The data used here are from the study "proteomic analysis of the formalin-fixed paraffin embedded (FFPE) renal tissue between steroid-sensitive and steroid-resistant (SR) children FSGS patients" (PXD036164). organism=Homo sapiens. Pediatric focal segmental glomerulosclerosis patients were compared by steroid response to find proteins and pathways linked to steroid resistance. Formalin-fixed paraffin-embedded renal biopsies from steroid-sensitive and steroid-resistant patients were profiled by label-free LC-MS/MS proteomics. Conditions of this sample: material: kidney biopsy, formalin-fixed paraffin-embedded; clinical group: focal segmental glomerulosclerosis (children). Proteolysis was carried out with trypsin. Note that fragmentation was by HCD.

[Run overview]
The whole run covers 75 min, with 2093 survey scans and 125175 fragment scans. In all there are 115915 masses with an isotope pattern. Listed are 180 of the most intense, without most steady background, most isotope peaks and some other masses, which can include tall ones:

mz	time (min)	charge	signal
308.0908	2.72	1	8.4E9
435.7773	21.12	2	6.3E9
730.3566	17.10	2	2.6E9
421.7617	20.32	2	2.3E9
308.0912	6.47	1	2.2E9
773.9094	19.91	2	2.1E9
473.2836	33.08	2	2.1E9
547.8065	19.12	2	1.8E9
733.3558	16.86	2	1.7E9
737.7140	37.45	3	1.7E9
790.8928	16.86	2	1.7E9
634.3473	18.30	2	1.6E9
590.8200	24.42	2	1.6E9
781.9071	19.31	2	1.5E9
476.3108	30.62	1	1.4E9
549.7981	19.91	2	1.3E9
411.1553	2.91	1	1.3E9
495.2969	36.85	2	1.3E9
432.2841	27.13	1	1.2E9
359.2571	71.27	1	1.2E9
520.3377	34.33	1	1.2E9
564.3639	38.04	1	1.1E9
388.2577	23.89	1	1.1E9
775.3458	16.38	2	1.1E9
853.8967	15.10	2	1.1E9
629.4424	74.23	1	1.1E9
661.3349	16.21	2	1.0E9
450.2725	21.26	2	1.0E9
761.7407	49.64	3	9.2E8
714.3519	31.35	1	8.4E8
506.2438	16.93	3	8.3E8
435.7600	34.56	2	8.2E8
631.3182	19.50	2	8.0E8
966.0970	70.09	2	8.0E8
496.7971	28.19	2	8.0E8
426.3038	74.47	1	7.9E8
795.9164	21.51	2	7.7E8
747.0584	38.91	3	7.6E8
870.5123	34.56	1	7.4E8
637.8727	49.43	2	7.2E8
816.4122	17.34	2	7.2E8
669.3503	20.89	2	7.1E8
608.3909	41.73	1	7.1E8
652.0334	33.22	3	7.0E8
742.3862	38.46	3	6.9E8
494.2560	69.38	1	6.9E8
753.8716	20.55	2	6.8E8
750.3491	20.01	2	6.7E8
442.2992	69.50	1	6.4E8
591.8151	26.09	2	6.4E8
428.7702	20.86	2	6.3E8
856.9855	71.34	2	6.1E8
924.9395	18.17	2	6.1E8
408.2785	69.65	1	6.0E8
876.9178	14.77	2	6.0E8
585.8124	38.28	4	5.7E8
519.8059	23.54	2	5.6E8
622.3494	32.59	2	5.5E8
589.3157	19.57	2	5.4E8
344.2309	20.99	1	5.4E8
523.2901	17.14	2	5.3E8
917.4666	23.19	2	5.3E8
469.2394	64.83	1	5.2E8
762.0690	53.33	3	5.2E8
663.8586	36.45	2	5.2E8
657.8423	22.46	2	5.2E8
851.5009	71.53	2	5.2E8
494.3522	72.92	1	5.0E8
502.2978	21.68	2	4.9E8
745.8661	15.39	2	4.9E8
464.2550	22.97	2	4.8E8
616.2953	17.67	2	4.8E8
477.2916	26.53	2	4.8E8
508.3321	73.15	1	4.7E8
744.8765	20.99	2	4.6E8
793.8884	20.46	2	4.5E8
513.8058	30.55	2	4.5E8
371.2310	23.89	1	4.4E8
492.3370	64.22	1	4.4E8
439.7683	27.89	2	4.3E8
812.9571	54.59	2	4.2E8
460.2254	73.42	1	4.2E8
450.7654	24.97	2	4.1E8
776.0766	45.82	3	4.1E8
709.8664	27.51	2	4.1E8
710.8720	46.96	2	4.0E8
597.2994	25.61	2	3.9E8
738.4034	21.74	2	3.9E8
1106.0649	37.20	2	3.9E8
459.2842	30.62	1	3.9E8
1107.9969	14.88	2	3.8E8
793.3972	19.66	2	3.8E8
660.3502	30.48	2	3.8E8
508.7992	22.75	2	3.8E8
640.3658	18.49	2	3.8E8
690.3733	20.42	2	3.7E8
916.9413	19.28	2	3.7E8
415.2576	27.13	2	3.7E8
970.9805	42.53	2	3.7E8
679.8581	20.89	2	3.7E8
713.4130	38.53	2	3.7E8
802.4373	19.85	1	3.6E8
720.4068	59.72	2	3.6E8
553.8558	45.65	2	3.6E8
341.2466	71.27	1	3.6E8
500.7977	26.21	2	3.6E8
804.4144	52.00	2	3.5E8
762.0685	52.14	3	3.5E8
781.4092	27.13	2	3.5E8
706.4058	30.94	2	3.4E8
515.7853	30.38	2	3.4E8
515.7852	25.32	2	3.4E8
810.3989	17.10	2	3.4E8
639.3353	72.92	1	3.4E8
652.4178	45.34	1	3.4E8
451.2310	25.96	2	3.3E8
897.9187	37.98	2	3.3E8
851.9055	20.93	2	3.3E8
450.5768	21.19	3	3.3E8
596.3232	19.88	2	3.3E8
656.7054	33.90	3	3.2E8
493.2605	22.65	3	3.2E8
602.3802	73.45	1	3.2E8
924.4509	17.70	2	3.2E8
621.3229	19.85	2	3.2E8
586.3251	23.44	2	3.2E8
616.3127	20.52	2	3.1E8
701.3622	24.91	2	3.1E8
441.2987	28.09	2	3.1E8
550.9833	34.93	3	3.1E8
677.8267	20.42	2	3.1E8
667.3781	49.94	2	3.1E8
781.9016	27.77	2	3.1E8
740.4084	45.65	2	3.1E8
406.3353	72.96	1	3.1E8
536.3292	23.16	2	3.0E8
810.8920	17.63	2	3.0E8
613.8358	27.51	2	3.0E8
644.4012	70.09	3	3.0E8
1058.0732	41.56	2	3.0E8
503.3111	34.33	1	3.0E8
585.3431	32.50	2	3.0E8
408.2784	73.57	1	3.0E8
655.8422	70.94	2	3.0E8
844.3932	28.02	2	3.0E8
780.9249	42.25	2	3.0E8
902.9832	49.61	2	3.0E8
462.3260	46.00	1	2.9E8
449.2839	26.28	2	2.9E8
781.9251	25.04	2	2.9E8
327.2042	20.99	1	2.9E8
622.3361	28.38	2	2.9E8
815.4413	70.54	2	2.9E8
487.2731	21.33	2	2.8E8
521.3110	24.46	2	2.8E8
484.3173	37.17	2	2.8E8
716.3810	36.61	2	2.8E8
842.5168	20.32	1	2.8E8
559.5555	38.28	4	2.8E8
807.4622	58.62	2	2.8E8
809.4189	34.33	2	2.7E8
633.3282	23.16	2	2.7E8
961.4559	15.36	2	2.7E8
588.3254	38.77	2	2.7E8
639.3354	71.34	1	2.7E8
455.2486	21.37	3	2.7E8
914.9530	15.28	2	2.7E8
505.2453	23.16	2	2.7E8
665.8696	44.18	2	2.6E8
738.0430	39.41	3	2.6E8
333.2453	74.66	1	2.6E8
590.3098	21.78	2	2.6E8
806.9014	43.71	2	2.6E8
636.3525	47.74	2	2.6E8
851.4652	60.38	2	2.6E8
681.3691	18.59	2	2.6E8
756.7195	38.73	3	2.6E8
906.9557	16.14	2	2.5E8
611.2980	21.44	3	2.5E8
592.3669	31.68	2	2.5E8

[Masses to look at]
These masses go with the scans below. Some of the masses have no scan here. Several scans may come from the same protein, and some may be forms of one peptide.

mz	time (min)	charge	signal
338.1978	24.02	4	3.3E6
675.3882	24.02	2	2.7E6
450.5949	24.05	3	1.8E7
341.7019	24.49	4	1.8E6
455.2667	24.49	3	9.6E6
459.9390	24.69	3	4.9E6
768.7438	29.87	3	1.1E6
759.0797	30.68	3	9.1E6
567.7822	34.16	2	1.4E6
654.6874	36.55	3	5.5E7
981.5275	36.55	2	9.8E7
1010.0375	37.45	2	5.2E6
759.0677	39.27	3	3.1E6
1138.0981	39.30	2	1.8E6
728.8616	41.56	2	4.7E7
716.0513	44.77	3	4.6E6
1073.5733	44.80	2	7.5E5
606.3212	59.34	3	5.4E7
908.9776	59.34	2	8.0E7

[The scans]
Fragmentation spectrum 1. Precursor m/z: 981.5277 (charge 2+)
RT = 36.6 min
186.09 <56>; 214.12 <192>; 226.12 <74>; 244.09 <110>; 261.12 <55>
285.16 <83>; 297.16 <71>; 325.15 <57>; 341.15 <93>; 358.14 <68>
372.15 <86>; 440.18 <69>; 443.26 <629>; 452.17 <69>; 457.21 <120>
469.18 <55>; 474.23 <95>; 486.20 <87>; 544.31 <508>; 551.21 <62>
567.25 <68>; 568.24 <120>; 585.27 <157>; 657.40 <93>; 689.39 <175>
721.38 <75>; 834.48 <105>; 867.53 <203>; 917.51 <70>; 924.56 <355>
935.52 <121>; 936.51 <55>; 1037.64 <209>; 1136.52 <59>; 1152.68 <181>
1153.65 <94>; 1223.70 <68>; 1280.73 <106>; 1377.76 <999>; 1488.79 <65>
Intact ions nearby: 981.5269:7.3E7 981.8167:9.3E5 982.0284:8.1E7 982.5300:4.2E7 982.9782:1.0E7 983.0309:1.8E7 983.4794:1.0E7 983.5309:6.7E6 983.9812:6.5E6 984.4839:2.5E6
Identified fragments:
186.09: NA internal
214.12: b2
226.12: QP internal
244.09: DQ internal
285.16: b3
297.16: PQA internal
325.15: b4-17
358.14: NAGD internal
372.15: AGDQ internal
440.18: b5-17
443.26: y4
457.21: b5
544.31: y5
567.25: b6-18
568.24: b6-17
585.27: b6
657.40: y6
689.39: y14^2
867.53: y8
924.56: y9
1037.64: y10
1152.68: y11
1223.70: y12
1280.73: y13
Suggested sequence: VNAGDQPGADLGPLITPQAK - high, 99%
Source protein: Methylmalonate-semialdehyde/malonate-semialdehyde dehydrogenase [acylating], mitochondrial (ALDH6A1, Q02252)

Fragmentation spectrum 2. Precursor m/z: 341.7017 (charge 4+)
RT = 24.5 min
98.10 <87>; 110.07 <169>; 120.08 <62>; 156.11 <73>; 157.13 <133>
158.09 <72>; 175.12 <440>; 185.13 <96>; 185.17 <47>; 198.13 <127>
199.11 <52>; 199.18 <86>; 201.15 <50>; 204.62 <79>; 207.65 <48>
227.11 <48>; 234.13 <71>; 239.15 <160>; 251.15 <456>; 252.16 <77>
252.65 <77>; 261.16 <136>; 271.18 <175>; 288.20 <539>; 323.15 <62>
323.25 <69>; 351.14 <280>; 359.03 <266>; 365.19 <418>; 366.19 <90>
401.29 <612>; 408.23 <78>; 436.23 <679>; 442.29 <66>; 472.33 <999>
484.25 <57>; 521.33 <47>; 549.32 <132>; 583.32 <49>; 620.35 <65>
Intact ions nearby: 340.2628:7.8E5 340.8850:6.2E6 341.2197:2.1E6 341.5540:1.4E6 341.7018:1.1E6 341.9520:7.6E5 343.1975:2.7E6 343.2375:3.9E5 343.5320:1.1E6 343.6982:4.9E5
Identified fragments: -
Suggested sequence: unidentified

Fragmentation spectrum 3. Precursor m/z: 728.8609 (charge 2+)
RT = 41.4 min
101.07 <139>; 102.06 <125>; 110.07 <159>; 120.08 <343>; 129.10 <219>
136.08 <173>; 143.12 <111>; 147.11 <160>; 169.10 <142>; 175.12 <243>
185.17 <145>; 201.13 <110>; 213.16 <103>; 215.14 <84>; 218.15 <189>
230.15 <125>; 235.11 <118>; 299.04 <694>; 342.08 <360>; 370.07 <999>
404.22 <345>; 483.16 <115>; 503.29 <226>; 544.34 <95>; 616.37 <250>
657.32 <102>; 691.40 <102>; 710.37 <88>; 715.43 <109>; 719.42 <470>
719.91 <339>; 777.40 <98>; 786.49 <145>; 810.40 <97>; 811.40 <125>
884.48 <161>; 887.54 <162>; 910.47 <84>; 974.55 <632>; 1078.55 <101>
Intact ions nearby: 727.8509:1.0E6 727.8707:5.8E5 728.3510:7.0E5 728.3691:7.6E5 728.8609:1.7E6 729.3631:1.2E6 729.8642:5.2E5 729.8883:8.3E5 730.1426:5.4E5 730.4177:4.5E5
Identified fragments:
102.06: E immonium
129.10: y1-18
147.11: y1
185.17: VL-28 internal
201.13: y2-17
213.16: VL internal
218.15: y2
299.04: b2
342.08: a3
370.07: b3
404.22: y4
483.16: b4
503.29: y5
616.37: y6
715.43: y7
974.55: y10
Suggested sequence: C(triox)M(ox)ALSTAVLVGEAK - fairly high, 90%
Source protein: Methylmalonate-semialdehyde/malonate-semialdehyde dehydrogenase [acylating], mitochondrial (ALDH6A1, Q02252)

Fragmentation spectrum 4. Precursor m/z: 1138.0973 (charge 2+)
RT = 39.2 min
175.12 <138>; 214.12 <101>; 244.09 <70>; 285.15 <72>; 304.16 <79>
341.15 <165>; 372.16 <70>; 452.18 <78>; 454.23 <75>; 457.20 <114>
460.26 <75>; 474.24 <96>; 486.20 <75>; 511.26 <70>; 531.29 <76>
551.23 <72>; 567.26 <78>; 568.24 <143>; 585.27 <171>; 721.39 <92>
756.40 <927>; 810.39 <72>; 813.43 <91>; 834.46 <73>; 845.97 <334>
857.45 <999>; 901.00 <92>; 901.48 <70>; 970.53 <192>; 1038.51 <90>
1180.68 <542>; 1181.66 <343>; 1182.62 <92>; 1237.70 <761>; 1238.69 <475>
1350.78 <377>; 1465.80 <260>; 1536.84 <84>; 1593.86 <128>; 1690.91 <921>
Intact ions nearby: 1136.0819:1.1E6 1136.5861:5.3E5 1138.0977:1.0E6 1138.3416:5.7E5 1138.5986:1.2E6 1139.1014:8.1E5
Compared with scan 1, this peptide measures about 313.14 Da heavier. Recurring here: scan 1's b2, b3, b5 and b6. Shifted by that mass: scan 1's y4 to 756.40 (y6 here), y5 to 857.45 (y7 here), y6 to 970.53 (y8 here), y8 to 1180.68 (y10 here), y9 to 1237.70 (y11 here).
Identified fragments:
175.12: y1
214.12: b2
244.09: DQ internal
285.15: b3
304.16: y2
341.15: DQP internal
454.23: PGADL internal
457.20: b5
460.26: y3
511.26: PGADLG internal
531.29: y4
567.26: b6-18
568.24: b6-17
585.27: b6
756.40: y6
810.39: b9
845.97: y16^2
857.45: y7
901.00: y17-18^2
901.48: y17-17^2
970.53: y8
1038.51: b11
1180.68: y10
1237.70: y11
1350.78: y12
1465.80: y13
1536.84: y14
1593.86: y15
1690.91: y16
Suggested sequence: VNAGDQPGADLGPLITPQAK(fo)ER - fairly high, 90%
Source protein: Methylmalonate-semialdehyde/malonate-semialdehyde dehydrogenase [acylating], mitochondrial (ALDH6A1, Q02252)

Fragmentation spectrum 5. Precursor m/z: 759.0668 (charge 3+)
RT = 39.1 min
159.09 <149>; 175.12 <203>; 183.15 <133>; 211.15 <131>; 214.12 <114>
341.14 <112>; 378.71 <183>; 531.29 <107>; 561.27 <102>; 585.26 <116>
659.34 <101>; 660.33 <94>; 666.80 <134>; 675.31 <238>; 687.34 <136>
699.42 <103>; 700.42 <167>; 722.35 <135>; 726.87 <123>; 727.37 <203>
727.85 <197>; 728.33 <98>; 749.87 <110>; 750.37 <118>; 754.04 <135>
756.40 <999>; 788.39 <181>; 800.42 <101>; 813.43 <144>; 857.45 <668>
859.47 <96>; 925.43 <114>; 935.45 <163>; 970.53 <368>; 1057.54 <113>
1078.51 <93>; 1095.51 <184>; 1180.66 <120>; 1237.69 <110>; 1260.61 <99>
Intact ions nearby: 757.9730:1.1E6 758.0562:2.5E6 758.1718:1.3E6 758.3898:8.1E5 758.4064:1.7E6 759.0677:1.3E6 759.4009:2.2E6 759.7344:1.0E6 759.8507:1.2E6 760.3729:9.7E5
Identified fragments:
175.12: y1
183.15: PL-28 internal
211.15: PL internal
214.12: b2
341.14: DQP internal
378.71: y6^2
531.29: y4
585.26: b6
659.34: y5
756.40: y6
857.45: y7
970.53: y8
1095.51: b12
1180.66: y10
1237.69: y11
Suggested sequence: VNAGDQPGADLGPLITPQAK(fo)ER - low, 40%
Source protein: Methylmalonate-semialdehyde/malonate-semialdehyde dehydrogenase [acylating], mitochondrial (ALDH6A1, Q02252), if the peptide is right

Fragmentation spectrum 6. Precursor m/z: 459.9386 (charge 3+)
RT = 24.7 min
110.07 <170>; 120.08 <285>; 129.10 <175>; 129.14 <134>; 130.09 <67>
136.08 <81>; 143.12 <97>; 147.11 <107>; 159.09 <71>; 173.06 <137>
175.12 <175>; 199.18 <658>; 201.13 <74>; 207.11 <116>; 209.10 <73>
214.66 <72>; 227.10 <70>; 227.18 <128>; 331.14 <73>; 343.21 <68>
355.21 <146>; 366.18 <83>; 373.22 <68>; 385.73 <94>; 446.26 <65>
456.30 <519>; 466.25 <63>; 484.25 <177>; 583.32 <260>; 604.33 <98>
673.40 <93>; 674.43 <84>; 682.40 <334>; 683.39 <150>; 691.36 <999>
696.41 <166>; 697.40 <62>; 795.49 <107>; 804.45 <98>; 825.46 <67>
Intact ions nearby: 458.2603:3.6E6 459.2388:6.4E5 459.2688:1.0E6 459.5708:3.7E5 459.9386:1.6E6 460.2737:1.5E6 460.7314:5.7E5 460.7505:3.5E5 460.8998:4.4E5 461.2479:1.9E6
Identified fragments:
110.07: H immonium
129.10: y1-18
129.14: a1
130.09: y1-17
147.11: y1
159.09: W immonium
201.13: y2-17
343.21: b2
355.21: y3
456.30: b3
466.25: y4-18
484.25: y4
583.32: y5
682.40: b5
696.41: y6
795.49: b6
825.46: y7
Suggested sequence: K(me2)WLPELVEHAK - medium, 65%; (me2)-KWLPELVEHAK - very low, 10%
Source protein: Methylmalonate-semialdehyde/malonate-semialdehyde dehydrogenase [acylating], mitochondrial (ALDH6A1, Q02252), if the peptide is right

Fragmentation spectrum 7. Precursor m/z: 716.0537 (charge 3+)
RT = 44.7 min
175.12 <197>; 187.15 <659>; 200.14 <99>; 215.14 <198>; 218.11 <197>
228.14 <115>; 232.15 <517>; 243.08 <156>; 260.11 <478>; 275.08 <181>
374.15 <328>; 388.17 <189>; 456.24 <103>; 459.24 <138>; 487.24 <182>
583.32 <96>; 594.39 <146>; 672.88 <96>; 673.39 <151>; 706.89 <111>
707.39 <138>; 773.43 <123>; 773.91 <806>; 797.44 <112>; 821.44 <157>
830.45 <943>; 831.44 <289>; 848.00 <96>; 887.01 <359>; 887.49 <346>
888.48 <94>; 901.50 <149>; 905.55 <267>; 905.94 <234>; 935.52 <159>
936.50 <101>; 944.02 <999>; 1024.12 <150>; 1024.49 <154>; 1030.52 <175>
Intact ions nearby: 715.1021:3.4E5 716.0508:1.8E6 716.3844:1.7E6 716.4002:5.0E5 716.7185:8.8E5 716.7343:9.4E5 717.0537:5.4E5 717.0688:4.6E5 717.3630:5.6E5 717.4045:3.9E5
Identified fragments:
175.12: y1
200.14: NL-28 internal
228.14: NL internal
260.11: b2
275.08: C(cam)N internal
374.15: b3
388.17: C(cam)NL internal
459.24: a4
487.24: b4
672.88: y13^2
673.39: y13^2 M+1
707.39: y14-18^2
773.91: y15^2
821.44: y16-18^2
830.45: y16^2
944.02: y18^2
Suggested sequence: VC(cam)NLIDSGTK(me2)EGASILLDGR - very low, 30%
Source protein: Methylmalonate-semialdehyde/malonate-semialdehyde dehydrogenase [acylating], mitochondrial (ALDH6A1, Q02252), if the peptide is right

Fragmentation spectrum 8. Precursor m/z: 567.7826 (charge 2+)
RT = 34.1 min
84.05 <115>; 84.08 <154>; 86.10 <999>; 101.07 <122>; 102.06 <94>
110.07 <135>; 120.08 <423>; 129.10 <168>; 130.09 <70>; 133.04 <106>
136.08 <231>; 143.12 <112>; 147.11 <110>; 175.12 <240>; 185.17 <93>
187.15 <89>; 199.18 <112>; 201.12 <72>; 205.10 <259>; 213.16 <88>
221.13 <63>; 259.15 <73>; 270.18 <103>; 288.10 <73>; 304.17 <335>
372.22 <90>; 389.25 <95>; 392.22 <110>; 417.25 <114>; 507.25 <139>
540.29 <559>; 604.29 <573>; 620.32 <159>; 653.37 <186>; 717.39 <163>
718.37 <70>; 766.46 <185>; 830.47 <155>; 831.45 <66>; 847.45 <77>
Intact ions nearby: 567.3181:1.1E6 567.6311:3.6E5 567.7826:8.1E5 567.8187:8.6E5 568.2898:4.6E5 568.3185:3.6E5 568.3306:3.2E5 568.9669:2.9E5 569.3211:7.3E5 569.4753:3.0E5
Identified fragments:
84.08: K-17 immonium
86.10: L/I immonium
129.10: y1-18
130.09: y1-17
133.04: C(cam) immonium
147.11: y1
288.10: b2
392.22: y4
507.25: y5
620.32: y6
847.45: y8
Suggested sequence: (fo)-VC(cam)NLIDSGTK - medium, 75%
Source protein: Methylmalonate-semialdehyde/malonate-semialdehyde dehydrogenase [acylating], mitochondrial (ALDH6A1, Q02252), if the peptide is right

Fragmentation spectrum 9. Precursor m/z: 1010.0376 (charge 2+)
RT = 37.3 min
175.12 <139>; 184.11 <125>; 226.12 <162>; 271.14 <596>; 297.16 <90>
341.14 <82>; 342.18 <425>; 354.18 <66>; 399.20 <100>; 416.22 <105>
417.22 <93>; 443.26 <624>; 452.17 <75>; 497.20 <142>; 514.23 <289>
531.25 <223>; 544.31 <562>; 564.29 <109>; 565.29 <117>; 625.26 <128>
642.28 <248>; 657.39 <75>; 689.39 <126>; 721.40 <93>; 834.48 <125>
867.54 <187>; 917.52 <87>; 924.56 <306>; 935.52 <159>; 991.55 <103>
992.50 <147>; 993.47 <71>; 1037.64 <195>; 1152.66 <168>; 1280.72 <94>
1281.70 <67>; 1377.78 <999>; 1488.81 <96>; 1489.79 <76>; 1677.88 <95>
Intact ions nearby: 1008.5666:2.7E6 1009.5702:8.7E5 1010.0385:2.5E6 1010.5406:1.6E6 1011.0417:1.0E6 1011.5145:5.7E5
Compared with scan 1, this peptide measures about 57.02 Da heavier. The peaks in common include scan 1's y5, y6, y8, y9, y10, y11, y13 and y14^2. Shifted by that mass: that scan's b2 to 271.14, b3 to 342.18, b5 to 514.23, b6 to 642.28.
Identified fragments:
226.12: QP internal
271.14: b2
342.18: b3
399.20: b4
443.26: y4
497.20: b5-17
514.23: b5
544.31: y5
625.26: b6-17
642.28: b6
657.39: y6
689.39: y14^2
867.54: y8
924.56: y9
1037.64: y10
1152.66: y11
1280.72: y13
1377.78: y14
1488.81: y15-17
1677.88: y17
Suggested sequence: (cam)-VNAGDQPGADLGPLITPQAK - medium, 70%
Source protein: Methylmalonate-semialdehyde/malonate-semialdehyde dehydrogenase [acylating], mitochondrial (ALDH6A1, Q02252), if the peptide is right

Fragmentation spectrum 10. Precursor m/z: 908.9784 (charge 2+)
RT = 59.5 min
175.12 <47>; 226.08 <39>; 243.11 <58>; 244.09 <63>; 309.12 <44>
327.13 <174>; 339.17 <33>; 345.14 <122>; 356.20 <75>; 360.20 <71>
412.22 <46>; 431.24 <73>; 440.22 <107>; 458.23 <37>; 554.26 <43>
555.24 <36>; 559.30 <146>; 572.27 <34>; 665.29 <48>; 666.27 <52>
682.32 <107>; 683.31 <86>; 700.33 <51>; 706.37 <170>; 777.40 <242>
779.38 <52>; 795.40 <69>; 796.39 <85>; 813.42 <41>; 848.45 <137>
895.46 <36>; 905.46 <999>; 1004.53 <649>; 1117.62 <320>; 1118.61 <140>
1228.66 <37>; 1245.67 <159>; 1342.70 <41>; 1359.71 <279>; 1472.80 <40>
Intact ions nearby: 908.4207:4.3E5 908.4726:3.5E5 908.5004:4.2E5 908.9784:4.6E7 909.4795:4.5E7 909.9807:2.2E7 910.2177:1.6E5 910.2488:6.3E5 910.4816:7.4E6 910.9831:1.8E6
Identified fragments:
175.12: y1
226.08: b2-18
244.09: b2
327.13: b3-18
345.14: b3
356.20: LNQ internal
360.20: y3
431.24: y4
440.22: b4-18
458.23: b4
554.26: b5-18
555.24: b5-17
559.30: y6
572.27: b5
682.32: b6-18
683.31: b6-17
700.33: b6
706.37: y7
777.40: y8
795.40: b7-18
796.39: b7-17
813.42: b7
848.45: y9
895.46: b8-17
905.46: y10
1004.53: y11
1117.62: y12
1228.66: y13-17
1245.67: y13
1342.70: y14-17
1359.71: y14
1472.80: y15
Suggested sequence: ENTLNQLVGAAFGAAGQR - high, 99%
Source protein: Methylmalonate-semialdehyde/malonate-semialdehyde dehydrogenase [acylating], mitochondrial (ALDH6A1, Q02252)

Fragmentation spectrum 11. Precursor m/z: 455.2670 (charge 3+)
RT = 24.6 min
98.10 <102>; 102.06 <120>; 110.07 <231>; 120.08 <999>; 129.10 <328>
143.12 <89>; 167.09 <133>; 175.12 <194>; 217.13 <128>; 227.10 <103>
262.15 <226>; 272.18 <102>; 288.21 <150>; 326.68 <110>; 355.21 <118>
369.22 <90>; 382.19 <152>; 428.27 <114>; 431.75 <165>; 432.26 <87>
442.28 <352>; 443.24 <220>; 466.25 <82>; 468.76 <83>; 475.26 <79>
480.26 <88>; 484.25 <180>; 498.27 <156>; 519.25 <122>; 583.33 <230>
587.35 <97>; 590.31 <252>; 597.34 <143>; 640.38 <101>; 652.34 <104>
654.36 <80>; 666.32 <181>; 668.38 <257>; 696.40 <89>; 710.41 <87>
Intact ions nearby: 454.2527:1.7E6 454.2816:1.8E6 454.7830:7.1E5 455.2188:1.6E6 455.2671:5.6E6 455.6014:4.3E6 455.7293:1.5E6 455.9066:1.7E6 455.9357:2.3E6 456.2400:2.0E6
Identified fragments:
102.06: E immonium
110.07: H immonium
129.10: y1-18
355.21: y3
428.27: b3
468.76: y8^2
480.26: y4-18
498.27: y4
597.34: y5
654.36: b5
710.41: y6
Suggested sequence: KWLPELVE(me)HAK - low, 50%; KWLPELVEHAK(me) - very low, 35%
Source protein: Methylmalonate-semialdehyde/malonate-semialdehyde dehydrogenase [acylating], mitochondrial (ALDH6A1, Q02252)

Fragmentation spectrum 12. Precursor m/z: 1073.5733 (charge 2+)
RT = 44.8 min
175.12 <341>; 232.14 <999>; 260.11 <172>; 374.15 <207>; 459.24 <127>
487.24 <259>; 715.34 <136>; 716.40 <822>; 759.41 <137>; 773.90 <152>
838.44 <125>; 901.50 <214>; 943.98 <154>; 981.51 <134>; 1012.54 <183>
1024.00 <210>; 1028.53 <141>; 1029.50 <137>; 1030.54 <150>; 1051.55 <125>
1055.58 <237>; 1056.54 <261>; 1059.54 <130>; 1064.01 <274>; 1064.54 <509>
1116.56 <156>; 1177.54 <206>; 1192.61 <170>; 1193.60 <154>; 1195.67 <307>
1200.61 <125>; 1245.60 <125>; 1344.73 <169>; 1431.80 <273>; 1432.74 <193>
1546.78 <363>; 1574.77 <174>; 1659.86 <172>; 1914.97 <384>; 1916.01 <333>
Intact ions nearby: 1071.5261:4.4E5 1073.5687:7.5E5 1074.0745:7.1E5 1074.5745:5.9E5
Identified fragments:
175.12: y1
232.14: y2
260.11: b2
374.15: b3
487.24: b4
715.34: b6
716.40: y14^2
773.90: y15^2
901.50: y9
1012.54: y10-18
1030.54: y10
1064.54: precursor-18^2
1116.56: b10
1245.60: b11
1344.73: y13
1431.80: y14
1546.78: y15
1659.86: y16
1914.97: b18
Suggested sequence: VC(cam)NLIDSGTK(me2)EGASILLDGR - fairly high, 85%
Source protein: Methylmalonate-semialdehyde/malonate-semialdehyde dehydrogenase [acylating], mitochondrial (ALDH6A1, Q02252)

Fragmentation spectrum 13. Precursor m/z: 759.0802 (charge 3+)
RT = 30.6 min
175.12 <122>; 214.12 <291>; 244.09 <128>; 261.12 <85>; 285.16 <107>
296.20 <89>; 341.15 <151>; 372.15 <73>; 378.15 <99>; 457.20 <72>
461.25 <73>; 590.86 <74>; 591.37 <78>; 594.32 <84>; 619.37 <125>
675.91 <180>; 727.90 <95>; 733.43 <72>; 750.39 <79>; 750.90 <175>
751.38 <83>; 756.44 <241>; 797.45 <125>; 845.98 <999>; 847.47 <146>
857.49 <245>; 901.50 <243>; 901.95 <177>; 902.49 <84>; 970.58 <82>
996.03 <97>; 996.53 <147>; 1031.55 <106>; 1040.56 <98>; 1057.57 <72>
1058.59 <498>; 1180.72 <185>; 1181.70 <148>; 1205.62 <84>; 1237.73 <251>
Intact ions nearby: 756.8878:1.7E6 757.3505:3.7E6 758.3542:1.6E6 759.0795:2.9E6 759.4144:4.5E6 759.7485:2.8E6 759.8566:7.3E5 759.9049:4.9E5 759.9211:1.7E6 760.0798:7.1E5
Same neutral mass as scan 4, in a different charge state, but 9 min earlier. A modification may sit on another residue here, which would move the fragments between the two sites. Shared peaks include scan 4's b2, b3, b5, y1 and y16^2.
Identified fragments:
175.12: y1
214.12: b2
244.09: DQ internal
285.16: b3
341.15: DQP internal
372.15: AGDQ internal
457.20: b5
590.86: y10^2
619.37: y11^2
675.91: y12^2
733.43: y13^2
756.44: y6
797.45: y15^2
845.98: y16^2
857.49: y7
901.50: y17-17^2
970.58: y8
996.03: y19^2
996.53: y19^2 M+1
1031.55: y20^2
1180.72: y10
1237.73: y11
Suggested sequence: VNAGDQPGADLGPLITPQAK(me2)ER - fairly high, 85%
Source protein: Methylmalonate-semialdehyde/malonate-semialdehyde dehydrogenase [acylating], mitochondrial (ALDH6A1, Q02252)

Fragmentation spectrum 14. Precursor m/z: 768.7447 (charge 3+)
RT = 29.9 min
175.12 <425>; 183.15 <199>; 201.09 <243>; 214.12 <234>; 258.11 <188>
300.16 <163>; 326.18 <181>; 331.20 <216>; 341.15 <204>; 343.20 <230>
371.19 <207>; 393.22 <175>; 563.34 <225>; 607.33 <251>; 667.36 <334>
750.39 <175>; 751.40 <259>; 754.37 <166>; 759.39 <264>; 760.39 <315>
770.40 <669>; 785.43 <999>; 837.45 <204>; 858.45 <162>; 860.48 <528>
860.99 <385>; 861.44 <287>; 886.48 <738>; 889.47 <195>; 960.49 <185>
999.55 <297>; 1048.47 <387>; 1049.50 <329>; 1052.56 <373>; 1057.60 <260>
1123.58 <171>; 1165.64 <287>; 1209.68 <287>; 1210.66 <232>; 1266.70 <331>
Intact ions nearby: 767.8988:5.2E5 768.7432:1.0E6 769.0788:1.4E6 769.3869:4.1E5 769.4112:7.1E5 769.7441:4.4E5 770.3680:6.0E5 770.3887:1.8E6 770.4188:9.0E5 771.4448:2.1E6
Identified fragments:
175.12: y1
214.12: b2
300.16: ADL internal
341.15: DQP internal
393.22: y6^2
785.43: y6
860.48: y16^2
886.48: y7
999.55: y8
Suggested sequence: VNAGDQPGADLGPLITPQAK(cam)ER - very low, 20%; VNAGDQPGADLGPLITPQAKE(cam)R - very low, 20%
Source protein: Methylmalonate-semialdehyde/malonate-semialdehyde dehydrogenase [acylating], mitochondrial (ALDH6A1, Q02252), if the peptide is right

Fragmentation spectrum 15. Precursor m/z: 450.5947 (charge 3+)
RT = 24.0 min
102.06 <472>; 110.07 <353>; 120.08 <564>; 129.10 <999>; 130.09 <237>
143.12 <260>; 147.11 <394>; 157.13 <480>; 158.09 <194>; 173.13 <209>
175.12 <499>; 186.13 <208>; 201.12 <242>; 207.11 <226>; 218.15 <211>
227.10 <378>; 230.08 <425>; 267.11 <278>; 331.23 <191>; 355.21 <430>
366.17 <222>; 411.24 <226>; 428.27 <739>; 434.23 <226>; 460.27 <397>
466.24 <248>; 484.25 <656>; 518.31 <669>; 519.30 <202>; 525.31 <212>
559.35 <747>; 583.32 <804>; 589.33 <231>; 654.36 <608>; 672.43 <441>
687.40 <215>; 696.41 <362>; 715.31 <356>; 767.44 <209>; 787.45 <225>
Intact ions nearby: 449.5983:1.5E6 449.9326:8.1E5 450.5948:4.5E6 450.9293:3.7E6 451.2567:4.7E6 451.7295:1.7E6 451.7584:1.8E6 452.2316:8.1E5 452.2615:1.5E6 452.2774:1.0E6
Identified fragments:
102.06: E immonium
110.07: H immonium
129.10: y1-18
130.09: y1-17
147.11: y1
158.09: b2^2
201.12: y2-17
218.15: y2
355.21: y3
411.24: b3-17
428.27: b3
466.24: y4-18
484.25: y4
583.32: y5
654.36: b5
696.41: y6
767.44: b6
Suggested sequence: KWLPELVEHAK - high, 99%
Source protein: Methylmalonate-semialdehyde/malonate-semialdehyde dehydrogenase [acylating], mitochondrial (ALDH6A1, Q02252)
Probable co-eluting peptide: EPLVEALK (2+, m/z 449.77): b2 227.10, y3 331.23, y4 460.27, y5 559.35, y6 672.43

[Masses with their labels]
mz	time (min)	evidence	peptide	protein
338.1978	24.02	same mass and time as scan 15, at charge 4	KWLPELVEHAK	ALDH6A1
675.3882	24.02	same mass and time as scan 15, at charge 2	KWLPELVEHAK	ALDH6A1
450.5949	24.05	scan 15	KWLPELVEHAK	ALDH6A1
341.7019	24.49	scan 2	no label	-
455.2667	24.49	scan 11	KWLPELVE(me)HAK (site uncertain)	ALDH6A1
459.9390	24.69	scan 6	K(me2)WLPELVEHAK (uncertain)	ALDH6A1, if the peptide is right
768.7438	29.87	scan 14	VNAGDQPGADLGPLITPQAK(cam)ER (only a guess)	ALDH6A1, if the peptide is right
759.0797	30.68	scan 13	VNAGDQPGADLGPLITPQAK(me2)ER	ALDH6A1
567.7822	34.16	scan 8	(fo)-VC(cam)NLIDSGTK (uncertain)	ALDH6A1, if the peptide is right
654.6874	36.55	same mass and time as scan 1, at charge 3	VNAGDQPGADLGPLITPQAK	ALDH6A1
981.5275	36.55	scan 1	VNAGDQPGADLGPLITPQAK	ALDH6A1
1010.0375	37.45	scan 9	(cam)-VNAGDQPGADLGPLITPQAK (uncertain)	ALDH6A1, if the peptide is right
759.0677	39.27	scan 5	VNAGDQPGADLGPLITPQAK(fo)ER (only a guess)	ALDH6A1, if the peptide is right
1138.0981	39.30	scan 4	VNAGDQPGADLGPLITPQAK(fo)ER	ALDH6A1
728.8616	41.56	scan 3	C(triox)M(ox)ALSTAVLVGEAK	ALDH6A1
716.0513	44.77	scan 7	VC(cam)NLIDSGTK(me2)EGASILLDGR (only a guess)	ALDH6A1, if the peptide is right
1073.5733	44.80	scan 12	VC(cam)NLIDSGTK(me2)EGASILLDGR	ALDH6A1
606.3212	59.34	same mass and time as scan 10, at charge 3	ENTLNQLVGAAFGAAGQR	ALDH6A1
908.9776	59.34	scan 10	ENTLNQLVGAAFGAAGQR	ALDH6A1

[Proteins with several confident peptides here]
- Scans 1, 3, 4, 10, 11, 12, 13 and 15: 6 peptides of Methylmalonate-semialdehyde/malonate-semialdehyde dehydrogenase [acylating], mitochondrial (ALDH6A1, Q02252). These scans cover residues 299-341 and 345-386 of its 535 residues. Scans 5, 6, 7, 8, 9 and 14 may belong here too.